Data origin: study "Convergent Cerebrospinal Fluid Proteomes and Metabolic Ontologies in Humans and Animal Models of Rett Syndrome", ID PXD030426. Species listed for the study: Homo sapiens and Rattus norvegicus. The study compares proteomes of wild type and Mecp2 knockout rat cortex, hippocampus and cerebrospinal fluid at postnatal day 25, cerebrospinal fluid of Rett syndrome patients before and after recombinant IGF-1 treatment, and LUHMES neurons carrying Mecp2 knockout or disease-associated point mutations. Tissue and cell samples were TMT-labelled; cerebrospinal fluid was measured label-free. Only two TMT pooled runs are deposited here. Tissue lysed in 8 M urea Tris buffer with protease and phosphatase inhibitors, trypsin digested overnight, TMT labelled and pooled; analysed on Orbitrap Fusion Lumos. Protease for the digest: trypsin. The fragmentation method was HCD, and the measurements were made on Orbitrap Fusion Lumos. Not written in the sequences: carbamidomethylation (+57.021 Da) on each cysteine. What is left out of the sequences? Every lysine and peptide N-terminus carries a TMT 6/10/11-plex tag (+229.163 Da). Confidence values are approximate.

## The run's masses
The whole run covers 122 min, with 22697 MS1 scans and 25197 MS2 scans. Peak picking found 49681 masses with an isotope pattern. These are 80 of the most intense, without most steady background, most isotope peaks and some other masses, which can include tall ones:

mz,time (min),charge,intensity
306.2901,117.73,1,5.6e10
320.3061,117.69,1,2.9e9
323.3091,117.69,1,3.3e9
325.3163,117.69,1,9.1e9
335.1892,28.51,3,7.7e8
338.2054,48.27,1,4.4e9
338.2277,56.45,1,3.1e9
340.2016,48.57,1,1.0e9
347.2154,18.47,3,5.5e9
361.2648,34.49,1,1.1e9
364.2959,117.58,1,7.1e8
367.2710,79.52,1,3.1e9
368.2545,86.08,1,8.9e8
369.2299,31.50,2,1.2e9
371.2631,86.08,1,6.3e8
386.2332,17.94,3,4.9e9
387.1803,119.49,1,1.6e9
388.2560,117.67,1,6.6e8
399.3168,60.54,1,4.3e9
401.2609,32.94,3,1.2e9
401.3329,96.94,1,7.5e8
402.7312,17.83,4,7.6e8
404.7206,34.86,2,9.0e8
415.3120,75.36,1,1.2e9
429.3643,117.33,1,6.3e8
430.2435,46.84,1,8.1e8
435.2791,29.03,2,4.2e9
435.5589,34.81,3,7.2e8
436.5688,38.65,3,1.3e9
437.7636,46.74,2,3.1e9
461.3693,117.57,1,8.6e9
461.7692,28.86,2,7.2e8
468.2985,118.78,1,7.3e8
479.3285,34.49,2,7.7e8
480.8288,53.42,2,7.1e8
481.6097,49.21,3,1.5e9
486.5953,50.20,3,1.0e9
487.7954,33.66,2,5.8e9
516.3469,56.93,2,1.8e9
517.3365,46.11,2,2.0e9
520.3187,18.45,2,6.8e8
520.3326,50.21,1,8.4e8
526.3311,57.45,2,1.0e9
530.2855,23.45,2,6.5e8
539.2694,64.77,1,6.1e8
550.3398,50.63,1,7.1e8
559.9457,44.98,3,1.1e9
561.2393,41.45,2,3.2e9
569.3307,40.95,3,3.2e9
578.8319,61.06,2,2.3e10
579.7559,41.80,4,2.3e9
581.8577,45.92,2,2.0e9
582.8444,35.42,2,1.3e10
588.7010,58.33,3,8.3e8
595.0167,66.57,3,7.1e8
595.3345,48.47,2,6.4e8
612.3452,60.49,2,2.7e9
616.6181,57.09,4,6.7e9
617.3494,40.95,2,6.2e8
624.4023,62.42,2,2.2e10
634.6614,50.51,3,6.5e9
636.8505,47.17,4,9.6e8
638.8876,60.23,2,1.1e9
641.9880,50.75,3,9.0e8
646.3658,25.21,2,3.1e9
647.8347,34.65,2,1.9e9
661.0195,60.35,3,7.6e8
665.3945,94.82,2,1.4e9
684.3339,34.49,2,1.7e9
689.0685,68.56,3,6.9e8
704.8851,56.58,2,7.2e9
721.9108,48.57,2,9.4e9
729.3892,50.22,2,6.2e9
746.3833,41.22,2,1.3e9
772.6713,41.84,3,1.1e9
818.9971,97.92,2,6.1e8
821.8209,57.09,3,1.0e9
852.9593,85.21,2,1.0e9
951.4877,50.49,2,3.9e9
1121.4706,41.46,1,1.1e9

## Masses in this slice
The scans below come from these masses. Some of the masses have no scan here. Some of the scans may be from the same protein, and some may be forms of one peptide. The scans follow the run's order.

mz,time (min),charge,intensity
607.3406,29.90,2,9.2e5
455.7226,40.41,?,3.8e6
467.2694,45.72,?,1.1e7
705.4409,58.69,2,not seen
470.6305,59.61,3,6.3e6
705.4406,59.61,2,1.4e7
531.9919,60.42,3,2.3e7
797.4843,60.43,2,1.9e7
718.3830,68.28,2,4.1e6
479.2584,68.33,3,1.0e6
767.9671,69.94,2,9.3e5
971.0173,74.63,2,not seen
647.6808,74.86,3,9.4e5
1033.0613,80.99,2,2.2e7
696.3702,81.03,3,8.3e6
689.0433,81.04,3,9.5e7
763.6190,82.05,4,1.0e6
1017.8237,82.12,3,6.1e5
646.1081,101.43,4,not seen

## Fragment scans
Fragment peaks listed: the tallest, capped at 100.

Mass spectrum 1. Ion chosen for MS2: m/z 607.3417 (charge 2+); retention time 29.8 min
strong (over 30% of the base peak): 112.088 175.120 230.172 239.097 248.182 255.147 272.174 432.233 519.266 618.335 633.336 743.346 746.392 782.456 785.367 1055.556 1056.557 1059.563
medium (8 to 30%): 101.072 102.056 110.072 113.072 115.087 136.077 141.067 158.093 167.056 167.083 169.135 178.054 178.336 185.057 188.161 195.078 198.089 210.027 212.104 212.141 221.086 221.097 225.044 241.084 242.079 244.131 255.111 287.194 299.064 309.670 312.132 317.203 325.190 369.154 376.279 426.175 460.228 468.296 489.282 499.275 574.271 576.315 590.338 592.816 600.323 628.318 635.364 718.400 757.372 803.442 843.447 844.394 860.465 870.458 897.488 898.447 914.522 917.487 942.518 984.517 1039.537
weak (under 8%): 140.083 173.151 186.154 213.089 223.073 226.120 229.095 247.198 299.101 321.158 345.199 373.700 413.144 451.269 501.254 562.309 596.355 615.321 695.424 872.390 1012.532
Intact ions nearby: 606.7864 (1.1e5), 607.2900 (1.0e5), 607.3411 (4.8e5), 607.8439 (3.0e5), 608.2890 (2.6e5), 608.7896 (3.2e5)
Peak identities: [(175.120, "y1 +R"), (272.174, "y2 +P"), (468.296, "y4 +PV"), (596.355, "y5 +Q"), (695.424, "y6 +V"), (782.456, "y7 +S"), (897.488, "y8 +D"), (317.203, "b1 +S"), (432.233, "b2 +D"), (519.266, "b3 +S"), (618.335, "b4 +V"), (746.392, "b5 +Q"), (843.447, "b6 +P"), (942.518, "b7 +V"), (158.093, "y1-NH3"), (255.147, "y2-NH3"), (451.269, "y4-NH3"), (501.254, "b3-H2O"), (600.323, "b4-H2O"), (590.338, "a4"), (718.400, "a5"), (914.522, "a7"), (325.190, "internal VQP"), (101.072, "imm. Q"), (112.088, "imm. R-NH3"), (230.172, "tag ion")]
Match: SDSVQPVPR - 0.99
Source protein: Beta-Ala-His dipeptidase (CNDP1, Q96KN2, Homo sapiens)

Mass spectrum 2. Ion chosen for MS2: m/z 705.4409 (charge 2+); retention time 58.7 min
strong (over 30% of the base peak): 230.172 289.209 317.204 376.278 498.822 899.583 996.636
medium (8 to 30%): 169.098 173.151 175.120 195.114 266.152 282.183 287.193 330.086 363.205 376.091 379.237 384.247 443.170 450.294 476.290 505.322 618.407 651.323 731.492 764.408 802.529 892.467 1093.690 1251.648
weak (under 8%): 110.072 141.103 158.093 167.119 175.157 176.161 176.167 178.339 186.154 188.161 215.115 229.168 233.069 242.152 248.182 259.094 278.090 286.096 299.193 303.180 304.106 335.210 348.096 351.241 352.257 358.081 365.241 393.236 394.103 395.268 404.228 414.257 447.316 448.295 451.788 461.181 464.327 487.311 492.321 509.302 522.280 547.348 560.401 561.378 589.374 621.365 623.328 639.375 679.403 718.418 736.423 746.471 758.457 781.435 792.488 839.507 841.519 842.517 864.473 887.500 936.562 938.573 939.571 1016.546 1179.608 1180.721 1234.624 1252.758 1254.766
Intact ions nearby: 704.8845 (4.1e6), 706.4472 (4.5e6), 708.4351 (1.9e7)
Peak identities: [(376.278, "y1 +K"), (505.322, "y2 +E"), (618.407, "y3 +L"), (731.492, "y4 +L"), (802.529, "y5 +A"), (899.583, "y6 +P"), (450.294, "y6++"), (996.636, "y7 +P"), (498.822, "y7++"), (1093.690, "y8 +P"), (547.348, "y8++"), (317.204, "b1 +S"), (414.257, "b2 +P"), (679.403, "b5 +PPA"), (792.488, "b6 +L"), (487.311, "y2-H2O"), (289.209, "a1"), (266.152, "internal PPA"), (282.183, "internal PAL"), (363.205, "internal PPPA"), (379.237, "internal PPAL"), (395.268, "internal PALL"), (476.290, "internal PPPAL"), (492.321, "internal PPALL"), (589.374, "internal PPPALL"), (621.365, "internal PPALLE"), (230.172, "tag ion")]
Match: SPPPALLEK - 0.99
Source protein: Beta-Ala-His dipeptidase (CNDP1, Q96KN2, Homo sapiens)

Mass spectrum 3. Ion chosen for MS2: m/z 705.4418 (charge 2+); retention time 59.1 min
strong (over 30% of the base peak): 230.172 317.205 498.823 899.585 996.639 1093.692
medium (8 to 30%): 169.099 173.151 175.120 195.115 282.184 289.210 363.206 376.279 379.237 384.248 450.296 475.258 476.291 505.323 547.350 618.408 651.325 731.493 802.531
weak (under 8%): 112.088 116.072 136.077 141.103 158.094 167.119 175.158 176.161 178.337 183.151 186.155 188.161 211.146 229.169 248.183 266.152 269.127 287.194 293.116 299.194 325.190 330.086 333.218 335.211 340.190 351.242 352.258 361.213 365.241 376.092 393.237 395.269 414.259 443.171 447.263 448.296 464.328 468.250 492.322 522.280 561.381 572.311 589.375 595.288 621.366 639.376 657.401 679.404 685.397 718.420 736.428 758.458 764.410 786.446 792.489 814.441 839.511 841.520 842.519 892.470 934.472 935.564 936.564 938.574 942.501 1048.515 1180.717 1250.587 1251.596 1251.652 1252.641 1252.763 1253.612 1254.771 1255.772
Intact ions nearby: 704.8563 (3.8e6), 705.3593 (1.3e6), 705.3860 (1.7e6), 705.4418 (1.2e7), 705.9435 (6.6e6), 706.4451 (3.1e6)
The same precursor as scan 2 and at about the same time. Recurring here: that scan's y4, y5, y6, y6++, y7, y7++, y8 and y8++.
Peak identities: [(376.279, "y1 +K"), (505.323, "y2 +E"), (618.408, "y3 +L"), (731.493, "y4 +L"), (802.531, "y5 +A"), (899.585, "y6 +P"), (450.296, "y6++"), (996.639, "y7 +P"), (498.823, "y7++"), (1093.692, "y8 +P"), (547.350, "y8++"), (317.205, "b1 +S"), (414.259, "b2 +P"), (679.404, "b5 +PPA"), (792.489, "b6 +L"), (289.210, "a1"), (141.103, "internal PA-CO"), (167.119, "internal PP-CO"), (169.099, "internal PA"), (195.115, "internal PP"), (266.152, "internal PPA"), (282.184, "internal PAL"), (363.206, "internal PPPA"), (379.237, "internal PPAL"), (395.269, "internal PALL"), (476.291, "internal PPPAL"), (492.322, "internal PPALL"), (589.375, "internal PPPALL"), (621.366, "internal PPALLE"), (230.172, "tag ion")]
Match: SPPPALLEK - 0.99
Source protein: Beta-Ala-His dipeptidase (CNDP1, Q96KN2, Homo sapiens)

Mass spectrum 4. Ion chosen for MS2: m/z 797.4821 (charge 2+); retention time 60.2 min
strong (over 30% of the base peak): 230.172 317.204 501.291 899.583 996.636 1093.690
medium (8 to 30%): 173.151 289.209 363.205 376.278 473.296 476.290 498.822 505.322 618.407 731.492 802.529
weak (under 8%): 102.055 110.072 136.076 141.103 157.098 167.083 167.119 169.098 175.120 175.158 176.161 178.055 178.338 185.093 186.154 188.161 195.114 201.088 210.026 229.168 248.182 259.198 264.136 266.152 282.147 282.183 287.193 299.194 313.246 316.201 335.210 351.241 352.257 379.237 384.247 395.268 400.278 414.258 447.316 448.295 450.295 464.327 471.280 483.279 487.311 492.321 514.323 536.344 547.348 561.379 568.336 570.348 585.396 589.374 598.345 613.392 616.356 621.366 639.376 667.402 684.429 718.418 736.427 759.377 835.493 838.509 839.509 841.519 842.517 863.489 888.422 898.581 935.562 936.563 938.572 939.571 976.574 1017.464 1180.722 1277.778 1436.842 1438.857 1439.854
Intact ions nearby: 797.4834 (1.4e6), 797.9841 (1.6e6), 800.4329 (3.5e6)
Compared with scan 3, the neutral mass is about 184.08 Da heavier. The peaks in common include scan 3's y4, y5, y6, y6++, y7, y7++, y8 and y8++. Moved by the same mass: that scan's b5 to 863.489 (b7 here), b6 to 976.574 (b8 here).
Peak identities: [(376.278, "y1 +K"), (505.322, "y2 +E"), (618.407, "y3 +L"), (731.492, "y4 +L"), (802.529, "y5 +A"), (899.583, "y6 +P"), (450.295, "y6++"), (996.636, "y7 +P"), (498.822, "y7++"), (1093.690, "y8 +P"), (547.348, "y8++"), (1180.722, "y9 +S"), (1277.778, "y10 +P"), (317.204, "b1 +S"), (414.258, "b2 +P"), (501.291, "b3 +S"), (598.345, "b4 +P"), (863.489, "b7 +PPA"), (976.574, "b8 +L"), (487.311, "y2-H2O"), (483.279, "b3-H2O"), (289.209, "a1"), (473.296, "a3"), (570.348, "a4"), (835.493, "a7"), (141.103, "internal PA-CO"), (157.098, "internal PS-CO"), (167.083, "internal PS-H2O"), (167.119, "internal PP-CO"), (169.098, "internal PA"), (185.093, "internal PS"), (195.114, "internal PP"), (264.136, "internal PSP-H2O"), (266.152, "internal PPA"), (282.147, "internal PSP"), (282.183, "internal PAL"), (363.205, "internal PPPA"), (379.237, "internal PPAL"), (395.268, "internal PALL"), (476.290, "internal PPPAL"), (492.321, "internal PPALL"), (589.374, "internal PPPALL"), (621.366, "internal PPALLE"), (102.055, "imm. E"), (230.172, "tag ion")]
Match: SPSPPPALLEK - 0.99
Source protein: Beta-Ala-His dipeptidase (CNDP1, Q96KN2, Homo sapiens)

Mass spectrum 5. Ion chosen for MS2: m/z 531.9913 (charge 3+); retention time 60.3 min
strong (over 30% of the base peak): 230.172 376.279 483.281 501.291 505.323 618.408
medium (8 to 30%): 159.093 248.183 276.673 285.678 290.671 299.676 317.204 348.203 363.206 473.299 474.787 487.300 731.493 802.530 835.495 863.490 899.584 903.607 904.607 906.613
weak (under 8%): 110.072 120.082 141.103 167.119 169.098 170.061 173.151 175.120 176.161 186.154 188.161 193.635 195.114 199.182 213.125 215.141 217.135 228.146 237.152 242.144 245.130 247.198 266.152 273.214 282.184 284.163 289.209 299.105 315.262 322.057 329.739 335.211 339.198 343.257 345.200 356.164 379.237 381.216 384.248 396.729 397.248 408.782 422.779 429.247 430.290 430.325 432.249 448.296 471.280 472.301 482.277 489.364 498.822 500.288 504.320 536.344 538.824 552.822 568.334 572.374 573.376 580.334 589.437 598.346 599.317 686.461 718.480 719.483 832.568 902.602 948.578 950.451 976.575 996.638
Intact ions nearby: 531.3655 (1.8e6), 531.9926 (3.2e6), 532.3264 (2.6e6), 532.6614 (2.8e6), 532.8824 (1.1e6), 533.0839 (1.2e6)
The same neutral mass as scan 4, in a different charge state and at about the same time. Recurring here: scan 4's y1, y2, y3, y4, y5, y6, y7 and y7++.
Peak identities: [(376.279, "y1 +K"), (505.323, "y2 +E"), (618.408, "y3 +L"), (731.493, "y4 +L"), (802.530, "y5 +A"), (899.584, "y6 +P"), (996.638, "y7 +P"), (498.822, "y7++"), (317.204, "b1 +S"), (501.291, "b3 +PS"), (598.346, "b4 +P"), (863.490, "b7 +PPA"), (976.575, "b8 +L"), (483.281, "b3-H2O"), (580.334, "b4-H2O"), (289.209, "a1"), (473.299, "a3"), (835.495, "a7"), (948.578, "a8"), (141.103, "internal PA-CO"), (167.119, "internal PP-CO"), (169.098, "internal PA"), (195.114, "internal PP"), (266.152, "internal PPA"), (282.184, "internal PAL"), (363.206, "internal PPPA"), (379.237, "internal PPAL"), (230.172, "tag ion")]
Match: SPSPPPALLEK - 0.99
Source protein: Beta-Ala-His dipeptidase (CNDP1, Q96KN2, Homo sapiens)

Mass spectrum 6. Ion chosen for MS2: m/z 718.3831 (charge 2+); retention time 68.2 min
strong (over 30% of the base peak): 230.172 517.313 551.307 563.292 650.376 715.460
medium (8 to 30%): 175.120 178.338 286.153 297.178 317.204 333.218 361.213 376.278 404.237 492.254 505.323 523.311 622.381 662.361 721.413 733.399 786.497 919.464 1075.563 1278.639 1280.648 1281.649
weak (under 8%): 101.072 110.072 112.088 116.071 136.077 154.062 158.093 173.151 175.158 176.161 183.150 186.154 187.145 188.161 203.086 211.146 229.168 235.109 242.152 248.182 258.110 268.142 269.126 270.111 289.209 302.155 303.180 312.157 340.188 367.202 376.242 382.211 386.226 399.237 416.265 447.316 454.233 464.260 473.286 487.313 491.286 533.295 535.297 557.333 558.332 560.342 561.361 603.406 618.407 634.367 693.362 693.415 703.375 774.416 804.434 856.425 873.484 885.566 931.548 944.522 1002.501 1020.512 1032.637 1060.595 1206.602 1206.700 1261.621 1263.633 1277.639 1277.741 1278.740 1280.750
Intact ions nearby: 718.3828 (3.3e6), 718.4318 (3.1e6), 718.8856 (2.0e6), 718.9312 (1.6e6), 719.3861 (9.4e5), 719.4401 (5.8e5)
Peak identities: [(175.120, "y1 +R"), (303.180, "y2 +Q"), (416.265, "y3 +L"), (517.313, "y4 +T"), (703.375, "y6 +AD"), (774.416, "y7 +A"), (873.484, "y8 +V"), (944.522, "y9 +A"), (1075.563, "y10 +M"), (361.213, "b1 +M"), (492.254, "b2 +M"), (563.292, "b3 +A"), (662.361, "b4 +V"), (733.399, "b5 +A"), (804.434, "b6 +A"), (919.464, "b7 +D"), (1020.512, "b8 +T"), (158.093, "y1-NH3"), (286.153, "y2-NH3"), (399.237, "y3-NH3"), (1002.501, "b8-H2O"), (333.218, "a1"), (464.260, "a2"), (535.297, "a3"), (634.367, "a4"), (242.152, "internal AVA"), (258.110, "internal AAD"), (302.155, "internal MAV"), (101.072, "imm. Q"), (112.088, "imm. R-NH3"), (230.172, "tag ion")]
Match: MMAVAADTLQR - 0.99
Source protein: Beta-Ala-His dipeptidase (CNDP1, Q96KN2, Homo sapiens)
Looks chimeric with: SSFVAPLEK, 2+, precursor 718.43. Ions: y1 376.278, b2 404.237, y2 505.323, b3 551.307, y3 618.407, b4 650.376, y4 715.460, b5 721.413, y5 786.497, y6 885.566, b7 931.548, y7 1032.637, b8 1060.595

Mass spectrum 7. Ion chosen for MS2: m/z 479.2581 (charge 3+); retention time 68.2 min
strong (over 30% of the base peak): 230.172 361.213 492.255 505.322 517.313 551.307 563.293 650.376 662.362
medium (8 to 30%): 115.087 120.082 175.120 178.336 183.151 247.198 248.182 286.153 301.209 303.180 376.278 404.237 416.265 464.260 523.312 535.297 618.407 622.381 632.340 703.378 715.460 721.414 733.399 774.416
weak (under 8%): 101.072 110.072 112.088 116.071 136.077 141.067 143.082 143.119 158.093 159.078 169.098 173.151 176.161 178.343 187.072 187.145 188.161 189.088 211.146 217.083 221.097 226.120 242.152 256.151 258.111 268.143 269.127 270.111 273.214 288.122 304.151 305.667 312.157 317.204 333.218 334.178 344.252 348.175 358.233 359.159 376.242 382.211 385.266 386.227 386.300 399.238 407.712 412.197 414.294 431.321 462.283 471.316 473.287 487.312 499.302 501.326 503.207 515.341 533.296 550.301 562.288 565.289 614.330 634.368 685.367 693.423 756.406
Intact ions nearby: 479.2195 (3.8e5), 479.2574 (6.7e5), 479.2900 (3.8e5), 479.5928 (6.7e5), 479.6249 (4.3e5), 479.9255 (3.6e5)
The same neutral mass as scan 6, in a different charge state and at about the same time. Recurring here: that scan's b4, b5, y1, y2, y3, y4, y6 and y7.
Peak identities: [(175.120, "y1 +R"), (303.180, "y2 +Q"), (416.265, "y3 +L"), (517.313, "y4 +T"), (632.340, "y5 +D"), (703.378, "y6 +A"), (774.416, "y7 +A"), (361.213, "b1 +M"), (492.255, "b2 +M"), (563.293, "b3 +A"), (662.362, "b4 +V"), (733.399, "b5 +A"), (158.093, "y1-NH3"), (286.153, "y2-NH3"), (399.238, "y3-NH3"), (499.302, "y4-H2O"), (614.330, "y5-H2O"), (685.367, "y6-H2O"), (756.406, "y7-H2O"), (333.218, "a1"), (464.260, "a2"), (535.297, "a3"), (634.368, "a4"), (115.087, "internal AA-CO"), (143.082, "internal AA"), (159.078, "internal AD-CO"), (187.072, "internal AD"), (189.088, "internal DT-CO"), (217.083, "internal DT"), (242.152, "internal LQ"), (258.111, "internal AAD"), (270.111, "internal ADT-H2O"), (288.122, "internal ADT"), (359.159, "internal AADT"), (101.072, "imm. Q"), (112.088, "imm. R-NH3"), (230.172, "tag ion")]
Match: MMAVAADTLQR - 0.99
Source protein: Beta-Ala-His dipeptidase (CNDP1, Q96KN2, Homo sapiens)
Looks chimeric with: SSFVAPLEK, 3+, precursor 479.29. Ions: y1 376.278, b2 404.237, y2 505.322, b3 551.307, y3 618.407, b4 650.376, y4 715.460, b5 721.414

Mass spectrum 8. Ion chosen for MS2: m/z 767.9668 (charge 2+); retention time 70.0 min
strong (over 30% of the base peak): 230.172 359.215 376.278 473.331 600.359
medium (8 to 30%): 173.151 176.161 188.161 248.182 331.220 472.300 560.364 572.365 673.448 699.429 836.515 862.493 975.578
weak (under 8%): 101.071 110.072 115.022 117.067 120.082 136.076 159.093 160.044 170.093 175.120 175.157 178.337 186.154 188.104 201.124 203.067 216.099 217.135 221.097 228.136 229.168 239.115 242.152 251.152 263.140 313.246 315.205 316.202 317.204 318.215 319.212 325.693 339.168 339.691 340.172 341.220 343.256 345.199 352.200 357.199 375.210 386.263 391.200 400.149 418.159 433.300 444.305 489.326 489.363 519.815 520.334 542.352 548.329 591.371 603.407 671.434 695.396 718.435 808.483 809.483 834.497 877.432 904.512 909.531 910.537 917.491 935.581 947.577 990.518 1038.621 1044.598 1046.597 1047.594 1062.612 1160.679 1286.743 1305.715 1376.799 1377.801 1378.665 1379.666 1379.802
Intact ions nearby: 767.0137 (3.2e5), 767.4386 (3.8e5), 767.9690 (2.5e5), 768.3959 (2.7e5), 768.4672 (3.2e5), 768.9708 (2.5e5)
Peak identities: [(376.278, "y1 +K"), (473.331, "y2 +P"), (560.364, "y3 +S"), (673.448, "y4 +I"), (836.515, "y5 +Y"), (935.581, "y6 +V"), (359.215, "b1 +E"), (472.300, "b2 +L"), (600.359, "b3 +Q"), (699.429, "b4 +V"), (862.493, "b5 +Y"), (975.578, "b6 +I"), (1062.612, "b7 +S"), (542.352, "y3-H2O"), (1044.598, "b7-H2O"), (331.220, "a1"), (444.305, "a2"), (572.365, "a3"), (671.434, "a4"), (834.497, "a5"), (947.577, "a6"), (201.124, "internal IS"), (228.136, "internal QV"), (242.152, "internal LQ"), (263.140, "internal VY"), (341.220, "internal LQV"), (391.200, "internal QVY"), (101.071, "imm. Q"), (136.076, "imm. Y"), (230.172, "tag ion")]
Match: ELQVYISPK - 0.99
Source protein: Vascular cell adhesion protein 1 (VCAM1, P19320, Homo sapiens)

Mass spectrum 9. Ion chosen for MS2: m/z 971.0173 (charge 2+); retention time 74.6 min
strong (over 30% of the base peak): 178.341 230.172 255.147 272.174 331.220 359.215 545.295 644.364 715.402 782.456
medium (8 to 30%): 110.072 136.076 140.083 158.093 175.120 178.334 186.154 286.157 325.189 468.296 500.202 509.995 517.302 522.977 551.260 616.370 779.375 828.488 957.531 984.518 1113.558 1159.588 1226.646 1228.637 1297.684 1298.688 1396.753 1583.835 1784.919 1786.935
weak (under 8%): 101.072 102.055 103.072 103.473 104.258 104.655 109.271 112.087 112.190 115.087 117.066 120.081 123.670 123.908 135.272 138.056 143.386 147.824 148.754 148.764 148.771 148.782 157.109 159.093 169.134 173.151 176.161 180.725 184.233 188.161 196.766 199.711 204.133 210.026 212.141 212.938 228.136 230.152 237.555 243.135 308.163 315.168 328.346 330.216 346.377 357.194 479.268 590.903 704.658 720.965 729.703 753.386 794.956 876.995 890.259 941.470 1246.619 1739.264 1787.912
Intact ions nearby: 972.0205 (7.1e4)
Relative to scan 1, the neutral mass is about 727.35 Da heavier. Recurring here: that scan's y1, y2, y4 and y7. Shifted by that mass: scan 1's b2 to 1159.588 (b8 here), b3 to 1246.619 (b9 here).
Peak identities: [(175.120, "y1 +R"), (272.174, "y2 +P"), (468.296, "y4 +PV"), (782.456, "y7 +SVQ"), (984.518, "y9 +SD"), (1113.558, "y10 +E"), (1226.646, "y11 +I"), (1297.684, "y12 +A"), (1396.753, "y13 +V"), (359.215, "b1 +E"), (545.295, "b2 +W"), (644.364, "b3 +V"), (715.402, "b4 +A"), (828.488, "b5 +I"), (957.531, "b6 +E"), (1159.588, "b8 +SD"), (1246.619, "b9 +S"), (157.109, "y1-H2O"), (158.093, "y1-NH3"), (255.147, "y2-NH3"), (331.220, "a1"), (517.302, "a2"), (616.370, "a3"), (228.136, "internal VQ"), (243.135, "internal IE"), (286.157, "internal WV"), (315.168, "internal SVQ"), (325.189, "internal VQP"), (357.194, "internal WVA"), (101.072, "imm. Q"), (102.055, "imm. E"), (112.087, "imm. R-NH3"), (159.093, "imm. W"), (230.172, "tag ion"), (1298.688, "y12 13C")]
Match: EWVAIESDSVQPVPR - 0.99
Source protein: Beta-Ala-His dipeptidase (CNDP1, Q96KN2, Homo sapiens)

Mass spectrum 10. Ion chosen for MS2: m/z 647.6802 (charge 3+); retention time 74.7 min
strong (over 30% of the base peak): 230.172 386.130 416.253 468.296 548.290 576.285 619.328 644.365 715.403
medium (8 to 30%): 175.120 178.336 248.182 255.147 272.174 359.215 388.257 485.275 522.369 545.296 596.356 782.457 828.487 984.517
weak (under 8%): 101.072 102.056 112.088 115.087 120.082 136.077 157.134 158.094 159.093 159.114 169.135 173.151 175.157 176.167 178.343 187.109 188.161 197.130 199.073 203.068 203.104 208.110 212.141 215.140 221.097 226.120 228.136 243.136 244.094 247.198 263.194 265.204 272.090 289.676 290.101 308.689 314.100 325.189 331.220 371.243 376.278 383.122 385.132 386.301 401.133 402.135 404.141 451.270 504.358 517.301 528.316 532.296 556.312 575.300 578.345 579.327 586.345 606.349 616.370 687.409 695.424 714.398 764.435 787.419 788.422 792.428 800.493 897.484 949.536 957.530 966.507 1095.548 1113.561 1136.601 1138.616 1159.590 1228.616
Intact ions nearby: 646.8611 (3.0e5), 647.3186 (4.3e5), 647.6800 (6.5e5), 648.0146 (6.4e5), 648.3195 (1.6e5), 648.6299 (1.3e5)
The same neutral mass as scan 9, in a different charge state and at about the same time. Shared peaks include that scan's b6, b8, y1, y2, y4, y7, y9 and y10.
Peak identities: [(175.120, "y1 +R"), (272.174, "y2 +P"), (371.243, "y3 +V"), (468.296, "y4 +P"), (596.356, "y5 +Q"), (695.424, "y6 +V"), (782.457, "y7 +S"), (897.484, "y8 +D"), (984.517, "y9 +S"), (1113.561, "y10 +E"), (359.215, "b1 +E"), (545.296, "b2 +W"), (644.365, "b3 +V"), (715.403, "b4 +A"), (828.487, "b5 +I"), (957.530, "b6 +E"), (1159.590, "b8 +SD"), (158.094, "y1-NH3"), (255.147, "y2-NH3"), (451.270, "y4-NH3"), (579.327, "y5-NH3"), (966.507, "y9-H2O"), (1095.548, "y10-H2O"), (1228.616, "b9-H2O"), (331.220, "a1"), (517.301, "a2"), (616.370, "a3"), (687.409, "a4"), (800.493, "a5"), (272.090, "internal SDS-H2O"), (290.101, "internal SDS"), (325.189, "internal VQP"), (101.072, "imm. Q"), (102.056, "imm. E"), (112.088, "imm. R-NH3"), (159.093, "imm. W"), (230.172, "tag ion")]
Match: EWVAIESDSVQPVPR - 0.99
Source protein: Beta-Ala-His dipeptidase (CNDP1, Q96KN2, Homo sapiens)

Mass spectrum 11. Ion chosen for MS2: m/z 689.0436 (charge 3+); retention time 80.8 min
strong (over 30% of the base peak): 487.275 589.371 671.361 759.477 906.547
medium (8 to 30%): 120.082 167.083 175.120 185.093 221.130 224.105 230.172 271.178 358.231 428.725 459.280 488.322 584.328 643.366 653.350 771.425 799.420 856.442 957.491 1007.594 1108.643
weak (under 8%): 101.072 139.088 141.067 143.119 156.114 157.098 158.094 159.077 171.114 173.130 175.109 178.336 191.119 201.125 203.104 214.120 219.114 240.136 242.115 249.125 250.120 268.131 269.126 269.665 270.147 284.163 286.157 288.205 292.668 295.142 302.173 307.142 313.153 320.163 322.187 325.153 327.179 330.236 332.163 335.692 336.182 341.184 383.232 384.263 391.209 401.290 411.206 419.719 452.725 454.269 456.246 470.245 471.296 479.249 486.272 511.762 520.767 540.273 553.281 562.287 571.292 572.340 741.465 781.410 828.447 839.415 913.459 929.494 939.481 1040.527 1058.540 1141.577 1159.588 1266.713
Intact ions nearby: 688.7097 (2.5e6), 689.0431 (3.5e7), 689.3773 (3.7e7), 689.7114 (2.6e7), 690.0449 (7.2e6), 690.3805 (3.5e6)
Peak identities: [(175.120, "y1 +R"), (288.205, "y2 +L"), (401.290, "y3 +I"), (488.322, "y4 +S"), (589.371, "y5 +T"), (759.477, "y7 +AV"), (906.547, "y8 +F"), (1007.594, "y9 +T"), (1108.643, "y10 +T"), (1266.713, "y12 +GT"), (358.231, "b1 +Q"), (487.275, "b2 +E"), (584.328, "b3 +P"), (671.361, "b4 +S"), (799.420, "b5 +Q"), (856.442, "b6 +G"), (957.491, "b7 +T"), (1058.540, "b8 +T"), (1159.588, "b9 +T"), (158.094, "y1-NH3"), (271.178, "y2-NH3"), (384.263, "y3-NH3"), (471.296, "y4-NH3"), (572.340, "y5-NH3"), (741.465, "y7-H2O"), (470.245, "b2-NH3"), (653.350, "b4-H2O"), (781.410, "b5-H2O"), (839.415, "b6-NH3"), (939.481, "b7-H2O"), (1040.527, "b8-H2O"), (1141.577, "b9-H2O"), (330.236, "a1"), (459.280, "a2"), (643.366, "a4"), (771.425, "a5"), (828.447, "a6"), (929.494, "a7"), (141.067, "internal GT-H2O"), (143.119, "internal AV-CO"), (157.098, "internal PS-CO"), (159.077, "internal GT"), (167.083, "internal PS-H2O"), (171.114, "internal AV"), (173.130, "internal VT-CO"), (175.109, "internal TT-CO"), (185.093, "internal PS"), (191.119, "internal FA-CO"), (201.125, "internal VT"), (203.104, "internal TT"), (219.114, "internal FA"), (221.130, "internal TF-CO"), (249.125, "internal TF"), (284.163, "internal TSI-H2O"), (295.142, "internal PSQ-H2O"), (302.173, "internal TSI"), (313.153, "internal PSQ"), (320.163, "internal TFA"), (101.072, "imm. Q"), (120.082, "imm. F"), (230.172, "tag ion")]
Match: QEPSQGTTTFAVTSILR - 0.99
Source protein: Immunoglobulin heavy constant alpha 1 (IGHA1, P01876, Homo sapiens)

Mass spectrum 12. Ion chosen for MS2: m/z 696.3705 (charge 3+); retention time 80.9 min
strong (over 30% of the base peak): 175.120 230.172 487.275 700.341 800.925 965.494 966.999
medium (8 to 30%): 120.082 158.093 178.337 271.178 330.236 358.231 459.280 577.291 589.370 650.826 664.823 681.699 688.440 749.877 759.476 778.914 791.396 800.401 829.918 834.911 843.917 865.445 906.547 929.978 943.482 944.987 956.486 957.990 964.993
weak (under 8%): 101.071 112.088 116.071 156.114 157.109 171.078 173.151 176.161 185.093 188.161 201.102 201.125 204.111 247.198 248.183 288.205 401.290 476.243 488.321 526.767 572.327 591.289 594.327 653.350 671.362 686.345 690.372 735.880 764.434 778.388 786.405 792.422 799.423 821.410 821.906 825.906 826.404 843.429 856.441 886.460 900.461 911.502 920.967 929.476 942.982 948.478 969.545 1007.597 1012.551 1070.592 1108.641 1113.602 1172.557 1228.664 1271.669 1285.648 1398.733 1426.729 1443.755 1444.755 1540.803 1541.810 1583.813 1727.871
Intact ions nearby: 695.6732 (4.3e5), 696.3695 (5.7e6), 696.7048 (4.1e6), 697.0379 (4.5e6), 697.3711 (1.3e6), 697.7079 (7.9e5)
Peak identities: nothing assigned
Match: unidentified

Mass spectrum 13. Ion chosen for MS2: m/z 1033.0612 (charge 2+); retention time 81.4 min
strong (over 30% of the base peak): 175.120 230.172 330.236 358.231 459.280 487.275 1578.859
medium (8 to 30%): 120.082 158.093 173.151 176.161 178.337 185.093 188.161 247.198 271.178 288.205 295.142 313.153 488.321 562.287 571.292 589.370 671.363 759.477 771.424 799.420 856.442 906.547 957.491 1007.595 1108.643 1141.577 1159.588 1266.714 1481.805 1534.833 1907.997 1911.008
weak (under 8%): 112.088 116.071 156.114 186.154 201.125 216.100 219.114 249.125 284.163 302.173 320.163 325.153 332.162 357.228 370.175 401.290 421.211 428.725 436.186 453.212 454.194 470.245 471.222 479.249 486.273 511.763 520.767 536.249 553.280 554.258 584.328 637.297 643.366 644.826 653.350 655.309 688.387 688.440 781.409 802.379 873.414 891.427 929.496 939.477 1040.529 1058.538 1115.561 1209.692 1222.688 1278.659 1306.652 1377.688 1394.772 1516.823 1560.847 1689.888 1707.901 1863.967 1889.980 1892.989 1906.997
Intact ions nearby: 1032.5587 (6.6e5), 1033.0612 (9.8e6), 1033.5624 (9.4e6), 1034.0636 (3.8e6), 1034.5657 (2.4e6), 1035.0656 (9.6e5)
Same neutral mass as scan 11, in a different charge state. The peaks in common include that scan's y3, y4, y5, y7, y8, y9, y10 and y12.
Peak identities: [(175.120, "y1 +R"), (288.205, "y2 +L"), (401.290, "y3 +I"), (488.321, "y4 +S"), (589.370, "y5 +T"), (688.440, "y6 +V"), (759.477, "y7 +A"), (906.547, "y8 +F"), (1007.595, "y9 +T"), (1108.643, "y10 +T"), (1209.692, "y11 +T"), (1266.714, "y12 +G"), (1394.772, "y13 +Q"), (1481.805, "y14 +S"), (1578.859, "y15 +P"), (1707.901, "y16 +E"), (358.231, "b1 +Q"), (487.275, "b2 +E"), (584.328, "b3 +P"), (671.363, "b4 +S"), (799.420, "b5 +Q"), (856.442, "b6 +G"), (957.491, "b7 +T"), (1058.538, "b8 +T"), (1159.588, "b9 +T"), (1306.652, "b10 +F"), (1377.688, "b11 +A"), (158.093, "y1-NH3"), (271.178, "y2-NH3"), (1560.847, "y15-H2O"), (1689.888, "y16-H2O"), (470.245, "b2-NH3"), (653.350, "b4-H2O"), (781.409, "b5-H2O"), (939.477, "b7-H2O"), (1040.529, "b8-H2O"), (1141.577, "b9-H2O"), (330.236, "a1"), (459.280, "a2"), (643.366, "a4"), (771.424, "a5"), (929.496, "a7"), (1278.659, "a10"), (185.093, "internal PS"), (201.125, "internal VT"), (216.100, "internal SQ"), (219.114, "internal FA"), (249.125, "internal TF"), (284.163, "internal TSI-H2O"), (295.142, "internal PSQ-H2O"), (302.173, "internal TSI"), (313.153, "internal PSQ"), (320.163, "internal TFA"), (370.175, "internal PSQG"), (421.211, "internal TTFA"), (471.222, "internal PSQGT"), (112.088, "imm. R-NH3"), (120.082, "imm. F"), (230.172, "tag ion")]
Match: QEPSQGTTTFAVTSILR - 0.99
Source protein: Immunoglobulin heavy constant alpha 1 (IGHA1, P01876, Homo sapiens)

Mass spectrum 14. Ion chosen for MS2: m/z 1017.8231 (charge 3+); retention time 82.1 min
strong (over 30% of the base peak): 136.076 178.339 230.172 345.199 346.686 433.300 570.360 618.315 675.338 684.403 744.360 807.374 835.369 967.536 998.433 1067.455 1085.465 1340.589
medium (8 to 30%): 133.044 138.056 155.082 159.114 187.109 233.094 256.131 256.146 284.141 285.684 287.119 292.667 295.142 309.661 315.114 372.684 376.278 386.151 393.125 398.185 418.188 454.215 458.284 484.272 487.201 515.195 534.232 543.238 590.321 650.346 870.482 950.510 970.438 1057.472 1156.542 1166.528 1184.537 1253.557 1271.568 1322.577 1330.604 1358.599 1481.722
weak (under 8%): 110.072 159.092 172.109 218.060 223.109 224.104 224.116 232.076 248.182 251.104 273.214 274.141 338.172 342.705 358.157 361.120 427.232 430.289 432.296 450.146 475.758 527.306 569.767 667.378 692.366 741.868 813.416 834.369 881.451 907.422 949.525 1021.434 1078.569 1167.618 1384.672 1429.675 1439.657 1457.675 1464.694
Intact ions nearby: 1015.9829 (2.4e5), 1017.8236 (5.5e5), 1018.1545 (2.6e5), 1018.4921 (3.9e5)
Peak identities: [(376.278, "y1 +K"), (433.300, "y2 +G"), (570.360, "y3 +H"), (285.684, "y3++"), (684.403, "y4 +N"), (342.705, "y4++"), (870.482, "y5 +W"), (967.536, "y6 +P"), (484.272, "y6++"), (1167.618, "y8 +AE"), (1384.672, "y10 +GC"), (1481.722, "y11 +P"), (345.199, "b1 +D"), (458.284, "b2 +L"), (618.315, "b3 +C"), (675.338, "b4 +G"), (835.369, "b5 +C"), (998.433, "b6 +Y"), (1085.465, "b7 +S"), (1184.537, "b8 +V"), (1271.568, "b9 +S"), (1358.599, "b10 +S"), (1457.675, "b11 +V"), (667.378, "y4-NH3"), (427.232, "y5-NH3++"), (950.510, "y6-NH3"), (475.758, "y6-NH3++"), (1078.569, "y7-H2O"), (1464.694, "y11-NH3"), (1067.455, "b7-H2O"), (1166.528, "b8-H2O"), (1253.557, "b9-H2O"), (1340.589, "b10-H2O"), (1439.657, "b11-H2O"), (430.289, "a2"), (590.321, "a3"), (807.374, "a5"), (970.438, "a6"), (1057.472, "a7"), (1156.542, "a8"), (1330.604, "a10"), (1429.675, "a11"), (155.082, "internal PG"), (159.114, "internal SV-CO"), (187.109, "internal SV"), (218.060, "internal CG"), (223.109, "internal YS-CO"), (232.076, "internal CA"), (233.094, "internal YS-H2O"), (251.104, "internal YS"), (256.131, "internal SVS-H2O"), (256.146, "internal PW-CO"), (274.141, "internal SVS"), (284.141, "internal PW"), (315.114, "internal PGC"), (361.120, "internal CAE"), (386.151, "internal PGCA"), (398.185, "internal PWN"), (515.195, "internal PGCAE"), (110.072, "imm. H"), (133.044, "imm. C(cam)"), (136.076, "imm. Y"), (159.092, "imm. W"), (230.172, "tag ion")]
Match: DLCGCYSVSSVLPGCAEPWNHGK - 0.99
Source protein: Immunoglobulin heavy constant alpha 1 (IGHA1, P01876, Homo sapiens)

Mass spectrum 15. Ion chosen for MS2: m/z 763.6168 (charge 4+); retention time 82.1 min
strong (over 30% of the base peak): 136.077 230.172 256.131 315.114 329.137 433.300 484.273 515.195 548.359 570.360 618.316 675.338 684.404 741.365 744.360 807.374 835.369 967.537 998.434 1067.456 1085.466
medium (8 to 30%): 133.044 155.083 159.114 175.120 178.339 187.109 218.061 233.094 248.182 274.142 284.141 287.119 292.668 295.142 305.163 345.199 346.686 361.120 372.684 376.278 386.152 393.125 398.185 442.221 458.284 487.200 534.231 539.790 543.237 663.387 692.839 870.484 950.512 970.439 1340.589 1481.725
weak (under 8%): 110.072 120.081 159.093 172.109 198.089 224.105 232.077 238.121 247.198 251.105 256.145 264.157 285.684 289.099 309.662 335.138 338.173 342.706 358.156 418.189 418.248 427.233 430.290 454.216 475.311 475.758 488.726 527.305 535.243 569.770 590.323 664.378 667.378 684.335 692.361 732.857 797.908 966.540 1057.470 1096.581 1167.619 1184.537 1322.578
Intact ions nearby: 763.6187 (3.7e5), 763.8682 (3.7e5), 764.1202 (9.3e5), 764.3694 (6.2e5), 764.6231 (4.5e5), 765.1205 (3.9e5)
Same neutral mass as scan 14, at another charge and at about the same time. Recurring here: that scan's y3++, y4, y4++, y5, y6, y6++, y8 and y11.
Peak identities: [(376.278, "y1 +K"), (433.300, "y2 +G"), (570.360, "y3 +H"), (285.684, "y3++"), (684.404, "y4 +N"), (342.706, "y4++"), (870.484, "y5 +W"), (967.537, "y6 +P"), (484.273, "y6++"), (1096.581, "y7 +E"), (1167.619, "y8 +A"), (692.839, "y10++ +GC"), (1481.725, "y11 +P"), (741.365, "y11++"), (797.908, "y12++ +L"), (345.199, "b1 +D"), (458.284, "b2 +L"), (618.316, "b3 +C"), (675.338, "b4 +G"), (835.369, "b5 +C"), (998.434, "b6 +Y"), (1085.466, "b7 +S"), (1184.537, "b8 +V"), (667.378, "y4-NH3"), (427.233, "y5-NH3++"), (950.512, "y6-NH3"), (475.758, "y6-NH3++"), (539.790, "y7-H2O++"), (732.857, "y11-NH3++"), (1067.456, "b7-H2O"), (1340.589, "b10-H2O"), (430.290, "a2"), (590.323, "a3"), (807.374, "a5"), (970.439, "a6"), (1057.470, "a7"), (155.083, "internal PG"), (159.114, "internal SV-CO"), (187.109, "internal SV"), (218.061, "internal CG"), (232.077, "internal CA"), (233.094, "internal YS-H2O"), (251.105, "internal YS"), (256.131, "internal SVS-H2O"), (256.145, "internal PW-CO"), (274.142, "internal SVS"), (284.141, "internal PW"), (289.099, "internal GCA"), (315.114, "internal PGC"), (361.120, "internal CAE"), (386.152, "internal PGCA"), (398.185, "internal PWN"), (515.195, "internal PGCAE"), (535.243, "internal PWNH"), (110.072, "imm. H"), (133.044, "imm. C(cam)"), (136.077, "imm. Y"), (159.093, "imm. W"), (230.172, "tag ion")]
Match: DLCGCYSVSSVLPGCAEPWNHGK - 0.99
Source protein: Immunoglobulin heavy constant alpha 1 (IGHA1, P01876, Homo sapiens)

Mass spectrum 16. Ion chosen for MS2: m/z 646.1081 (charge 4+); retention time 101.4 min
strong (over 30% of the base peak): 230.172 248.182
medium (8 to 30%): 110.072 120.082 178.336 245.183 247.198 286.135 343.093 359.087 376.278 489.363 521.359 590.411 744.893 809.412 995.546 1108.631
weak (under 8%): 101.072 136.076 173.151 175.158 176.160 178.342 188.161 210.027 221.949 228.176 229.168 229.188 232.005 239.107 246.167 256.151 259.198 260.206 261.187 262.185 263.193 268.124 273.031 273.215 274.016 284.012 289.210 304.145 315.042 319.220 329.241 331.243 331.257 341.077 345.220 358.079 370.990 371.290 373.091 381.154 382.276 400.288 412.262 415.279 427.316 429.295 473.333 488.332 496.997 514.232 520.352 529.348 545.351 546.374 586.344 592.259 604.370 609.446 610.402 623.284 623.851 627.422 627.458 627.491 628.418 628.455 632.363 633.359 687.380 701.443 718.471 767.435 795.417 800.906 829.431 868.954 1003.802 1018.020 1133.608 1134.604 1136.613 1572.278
Peak identities: [(376.278, "y1 +K"), (489.363, "y2 +L"), (245.183, "y2++"), (590.411, "y3 +T"), (718.471, "y4 +Q"), (329.241, "b1 +V"), (604.370, "b3 +FQ"), (767.435, "b4 +Y"), (995.546, "b6 +ID"), (1108.631, "b7 +L"), (687.380, "b9++ +HQ"), (744.893, "b10++ +D"), (809.412, "b11++ +E"), (701.443, "y4-NH3"), (800.906, "b11-NH3++"), (381.154, "internal HQD"), (101.072, "imm. Q"), (110.072, "imm. H"), (120.082, "imm. F"), (136.076, "imm. Y"), (230.172, "tag ion")]
Match: VFQYIDLHQDEFVQTLK - 0.99
Source protein: Beta-Ala-His dipeptidase (CNDP1, Q96KN2, Homo sapiens)

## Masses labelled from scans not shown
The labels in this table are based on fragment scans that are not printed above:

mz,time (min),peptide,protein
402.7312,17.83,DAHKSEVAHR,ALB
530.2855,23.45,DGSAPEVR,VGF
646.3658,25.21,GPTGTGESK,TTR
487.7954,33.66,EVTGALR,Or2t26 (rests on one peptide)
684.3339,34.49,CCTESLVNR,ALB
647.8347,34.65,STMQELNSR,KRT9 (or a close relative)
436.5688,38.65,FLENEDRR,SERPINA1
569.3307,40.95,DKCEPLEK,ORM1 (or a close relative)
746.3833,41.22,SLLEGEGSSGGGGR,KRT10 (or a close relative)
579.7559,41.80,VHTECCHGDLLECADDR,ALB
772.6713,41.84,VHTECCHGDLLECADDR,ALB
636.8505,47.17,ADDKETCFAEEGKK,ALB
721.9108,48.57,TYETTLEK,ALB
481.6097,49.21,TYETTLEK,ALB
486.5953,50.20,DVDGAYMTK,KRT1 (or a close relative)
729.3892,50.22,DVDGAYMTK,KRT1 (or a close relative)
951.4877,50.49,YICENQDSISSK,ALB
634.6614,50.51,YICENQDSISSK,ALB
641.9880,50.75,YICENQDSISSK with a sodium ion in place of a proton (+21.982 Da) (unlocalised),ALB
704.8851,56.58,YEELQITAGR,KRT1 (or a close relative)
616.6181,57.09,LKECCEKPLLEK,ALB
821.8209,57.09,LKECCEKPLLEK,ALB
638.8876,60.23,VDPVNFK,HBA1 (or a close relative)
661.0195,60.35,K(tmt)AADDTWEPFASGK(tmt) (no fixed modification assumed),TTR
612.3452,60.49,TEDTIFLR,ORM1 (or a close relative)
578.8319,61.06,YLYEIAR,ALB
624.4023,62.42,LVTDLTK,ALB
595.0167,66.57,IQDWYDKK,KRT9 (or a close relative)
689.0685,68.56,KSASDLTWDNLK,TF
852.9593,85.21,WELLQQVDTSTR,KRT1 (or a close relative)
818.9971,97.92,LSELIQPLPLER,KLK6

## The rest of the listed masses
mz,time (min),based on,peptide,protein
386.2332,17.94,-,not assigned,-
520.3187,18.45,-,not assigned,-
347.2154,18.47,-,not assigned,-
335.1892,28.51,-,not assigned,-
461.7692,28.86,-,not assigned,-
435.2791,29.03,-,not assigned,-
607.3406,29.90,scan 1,SDSVQPVPR,CNDP1
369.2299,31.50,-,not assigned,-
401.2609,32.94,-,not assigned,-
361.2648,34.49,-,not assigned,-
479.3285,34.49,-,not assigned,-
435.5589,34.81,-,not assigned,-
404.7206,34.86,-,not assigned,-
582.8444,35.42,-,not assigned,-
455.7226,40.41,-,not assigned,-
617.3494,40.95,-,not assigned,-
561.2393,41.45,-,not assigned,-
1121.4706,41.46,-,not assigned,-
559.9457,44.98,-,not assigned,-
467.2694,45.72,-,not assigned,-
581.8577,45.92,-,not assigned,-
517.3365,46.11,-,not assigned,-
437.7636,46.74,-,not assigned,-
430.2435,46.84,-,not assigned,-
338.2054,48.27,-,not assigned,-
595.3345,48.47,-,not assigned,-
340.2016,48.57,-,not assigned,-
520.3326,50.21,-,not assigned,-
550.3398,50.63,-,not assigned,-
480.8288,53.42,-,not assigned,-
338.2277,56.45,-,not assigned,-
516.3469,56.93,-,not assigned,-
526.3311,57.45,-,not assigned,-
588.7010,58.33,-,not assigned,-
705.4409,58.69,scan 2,SPPPALLEK,CNDP1
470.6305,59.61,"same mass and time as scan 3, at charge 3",SPPPALLEK,CNDP1
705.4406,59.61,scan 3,SPPPALLEK,CNDP1
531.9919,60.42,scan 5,SPSPPPALLEK,CNDP1
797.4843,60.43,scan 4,SPSPPPALLEK,CNDP1
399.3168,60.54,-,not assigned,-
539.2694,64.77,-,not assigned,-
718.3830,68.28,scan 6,MMAVAADTLQR,CNDP1
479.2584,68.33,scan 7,MMAVAADTLQR,CNDP1
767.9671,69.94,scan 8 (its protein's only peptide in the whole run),ELQVYISPK,VCAM1 (rests on one peptide)
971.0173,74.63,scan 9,EWVAIESDSVQPVPR,CNDP1
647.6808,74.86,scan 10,EWVAIESDSVQPVPR,CNDP1
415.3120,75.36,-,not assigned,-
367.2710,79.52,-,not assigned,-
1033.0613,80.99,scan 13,QEPSQGTTTFAVTSILR,IGHA1
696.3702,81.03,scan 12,not assigned,-
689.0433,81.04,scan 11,QEPSQGTTTFAVTSILR,IGHA1
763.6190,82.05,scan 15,DLCGCYSVSSVLPGCAEPWNHGK,IGHA1
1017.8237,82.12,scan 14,DLCGCYSVSSVLPGCAEPWNHGK,IGHA1
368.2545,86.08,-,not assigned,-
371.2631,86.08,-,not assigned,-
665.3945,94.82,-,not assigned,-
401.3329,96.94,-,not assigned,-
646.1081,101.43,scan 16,VFQYIDLHQDEFVQTLK,CNDP1
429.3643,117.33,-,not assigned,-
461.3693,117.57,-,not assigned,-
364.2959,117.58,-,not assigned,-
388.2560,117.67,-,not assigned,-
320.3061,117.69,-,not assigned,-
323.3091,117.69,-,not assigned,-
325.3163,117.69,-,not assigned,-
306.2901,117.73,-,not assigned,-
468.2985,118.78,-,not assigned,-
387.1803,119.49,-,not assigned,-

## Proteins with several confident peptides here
- Scans 1, 2, 3, 4, 5, 6, 7, 9, 10 and 16: 6 peptides of Beta-Ala-His dipeptidase (CNDP1, Q96KN2, Homo sapiens). These scans cover residues 27-69 and 77-87 of its 507 residues.
- Scans 11, 13, 14 and 15: 2 peptides of Immunoglobulin heavy constant alpha 1 (IGHA1, P01876, Homo sapiens). These scans cover residues 178-200 and 283-299 of its 398 residues.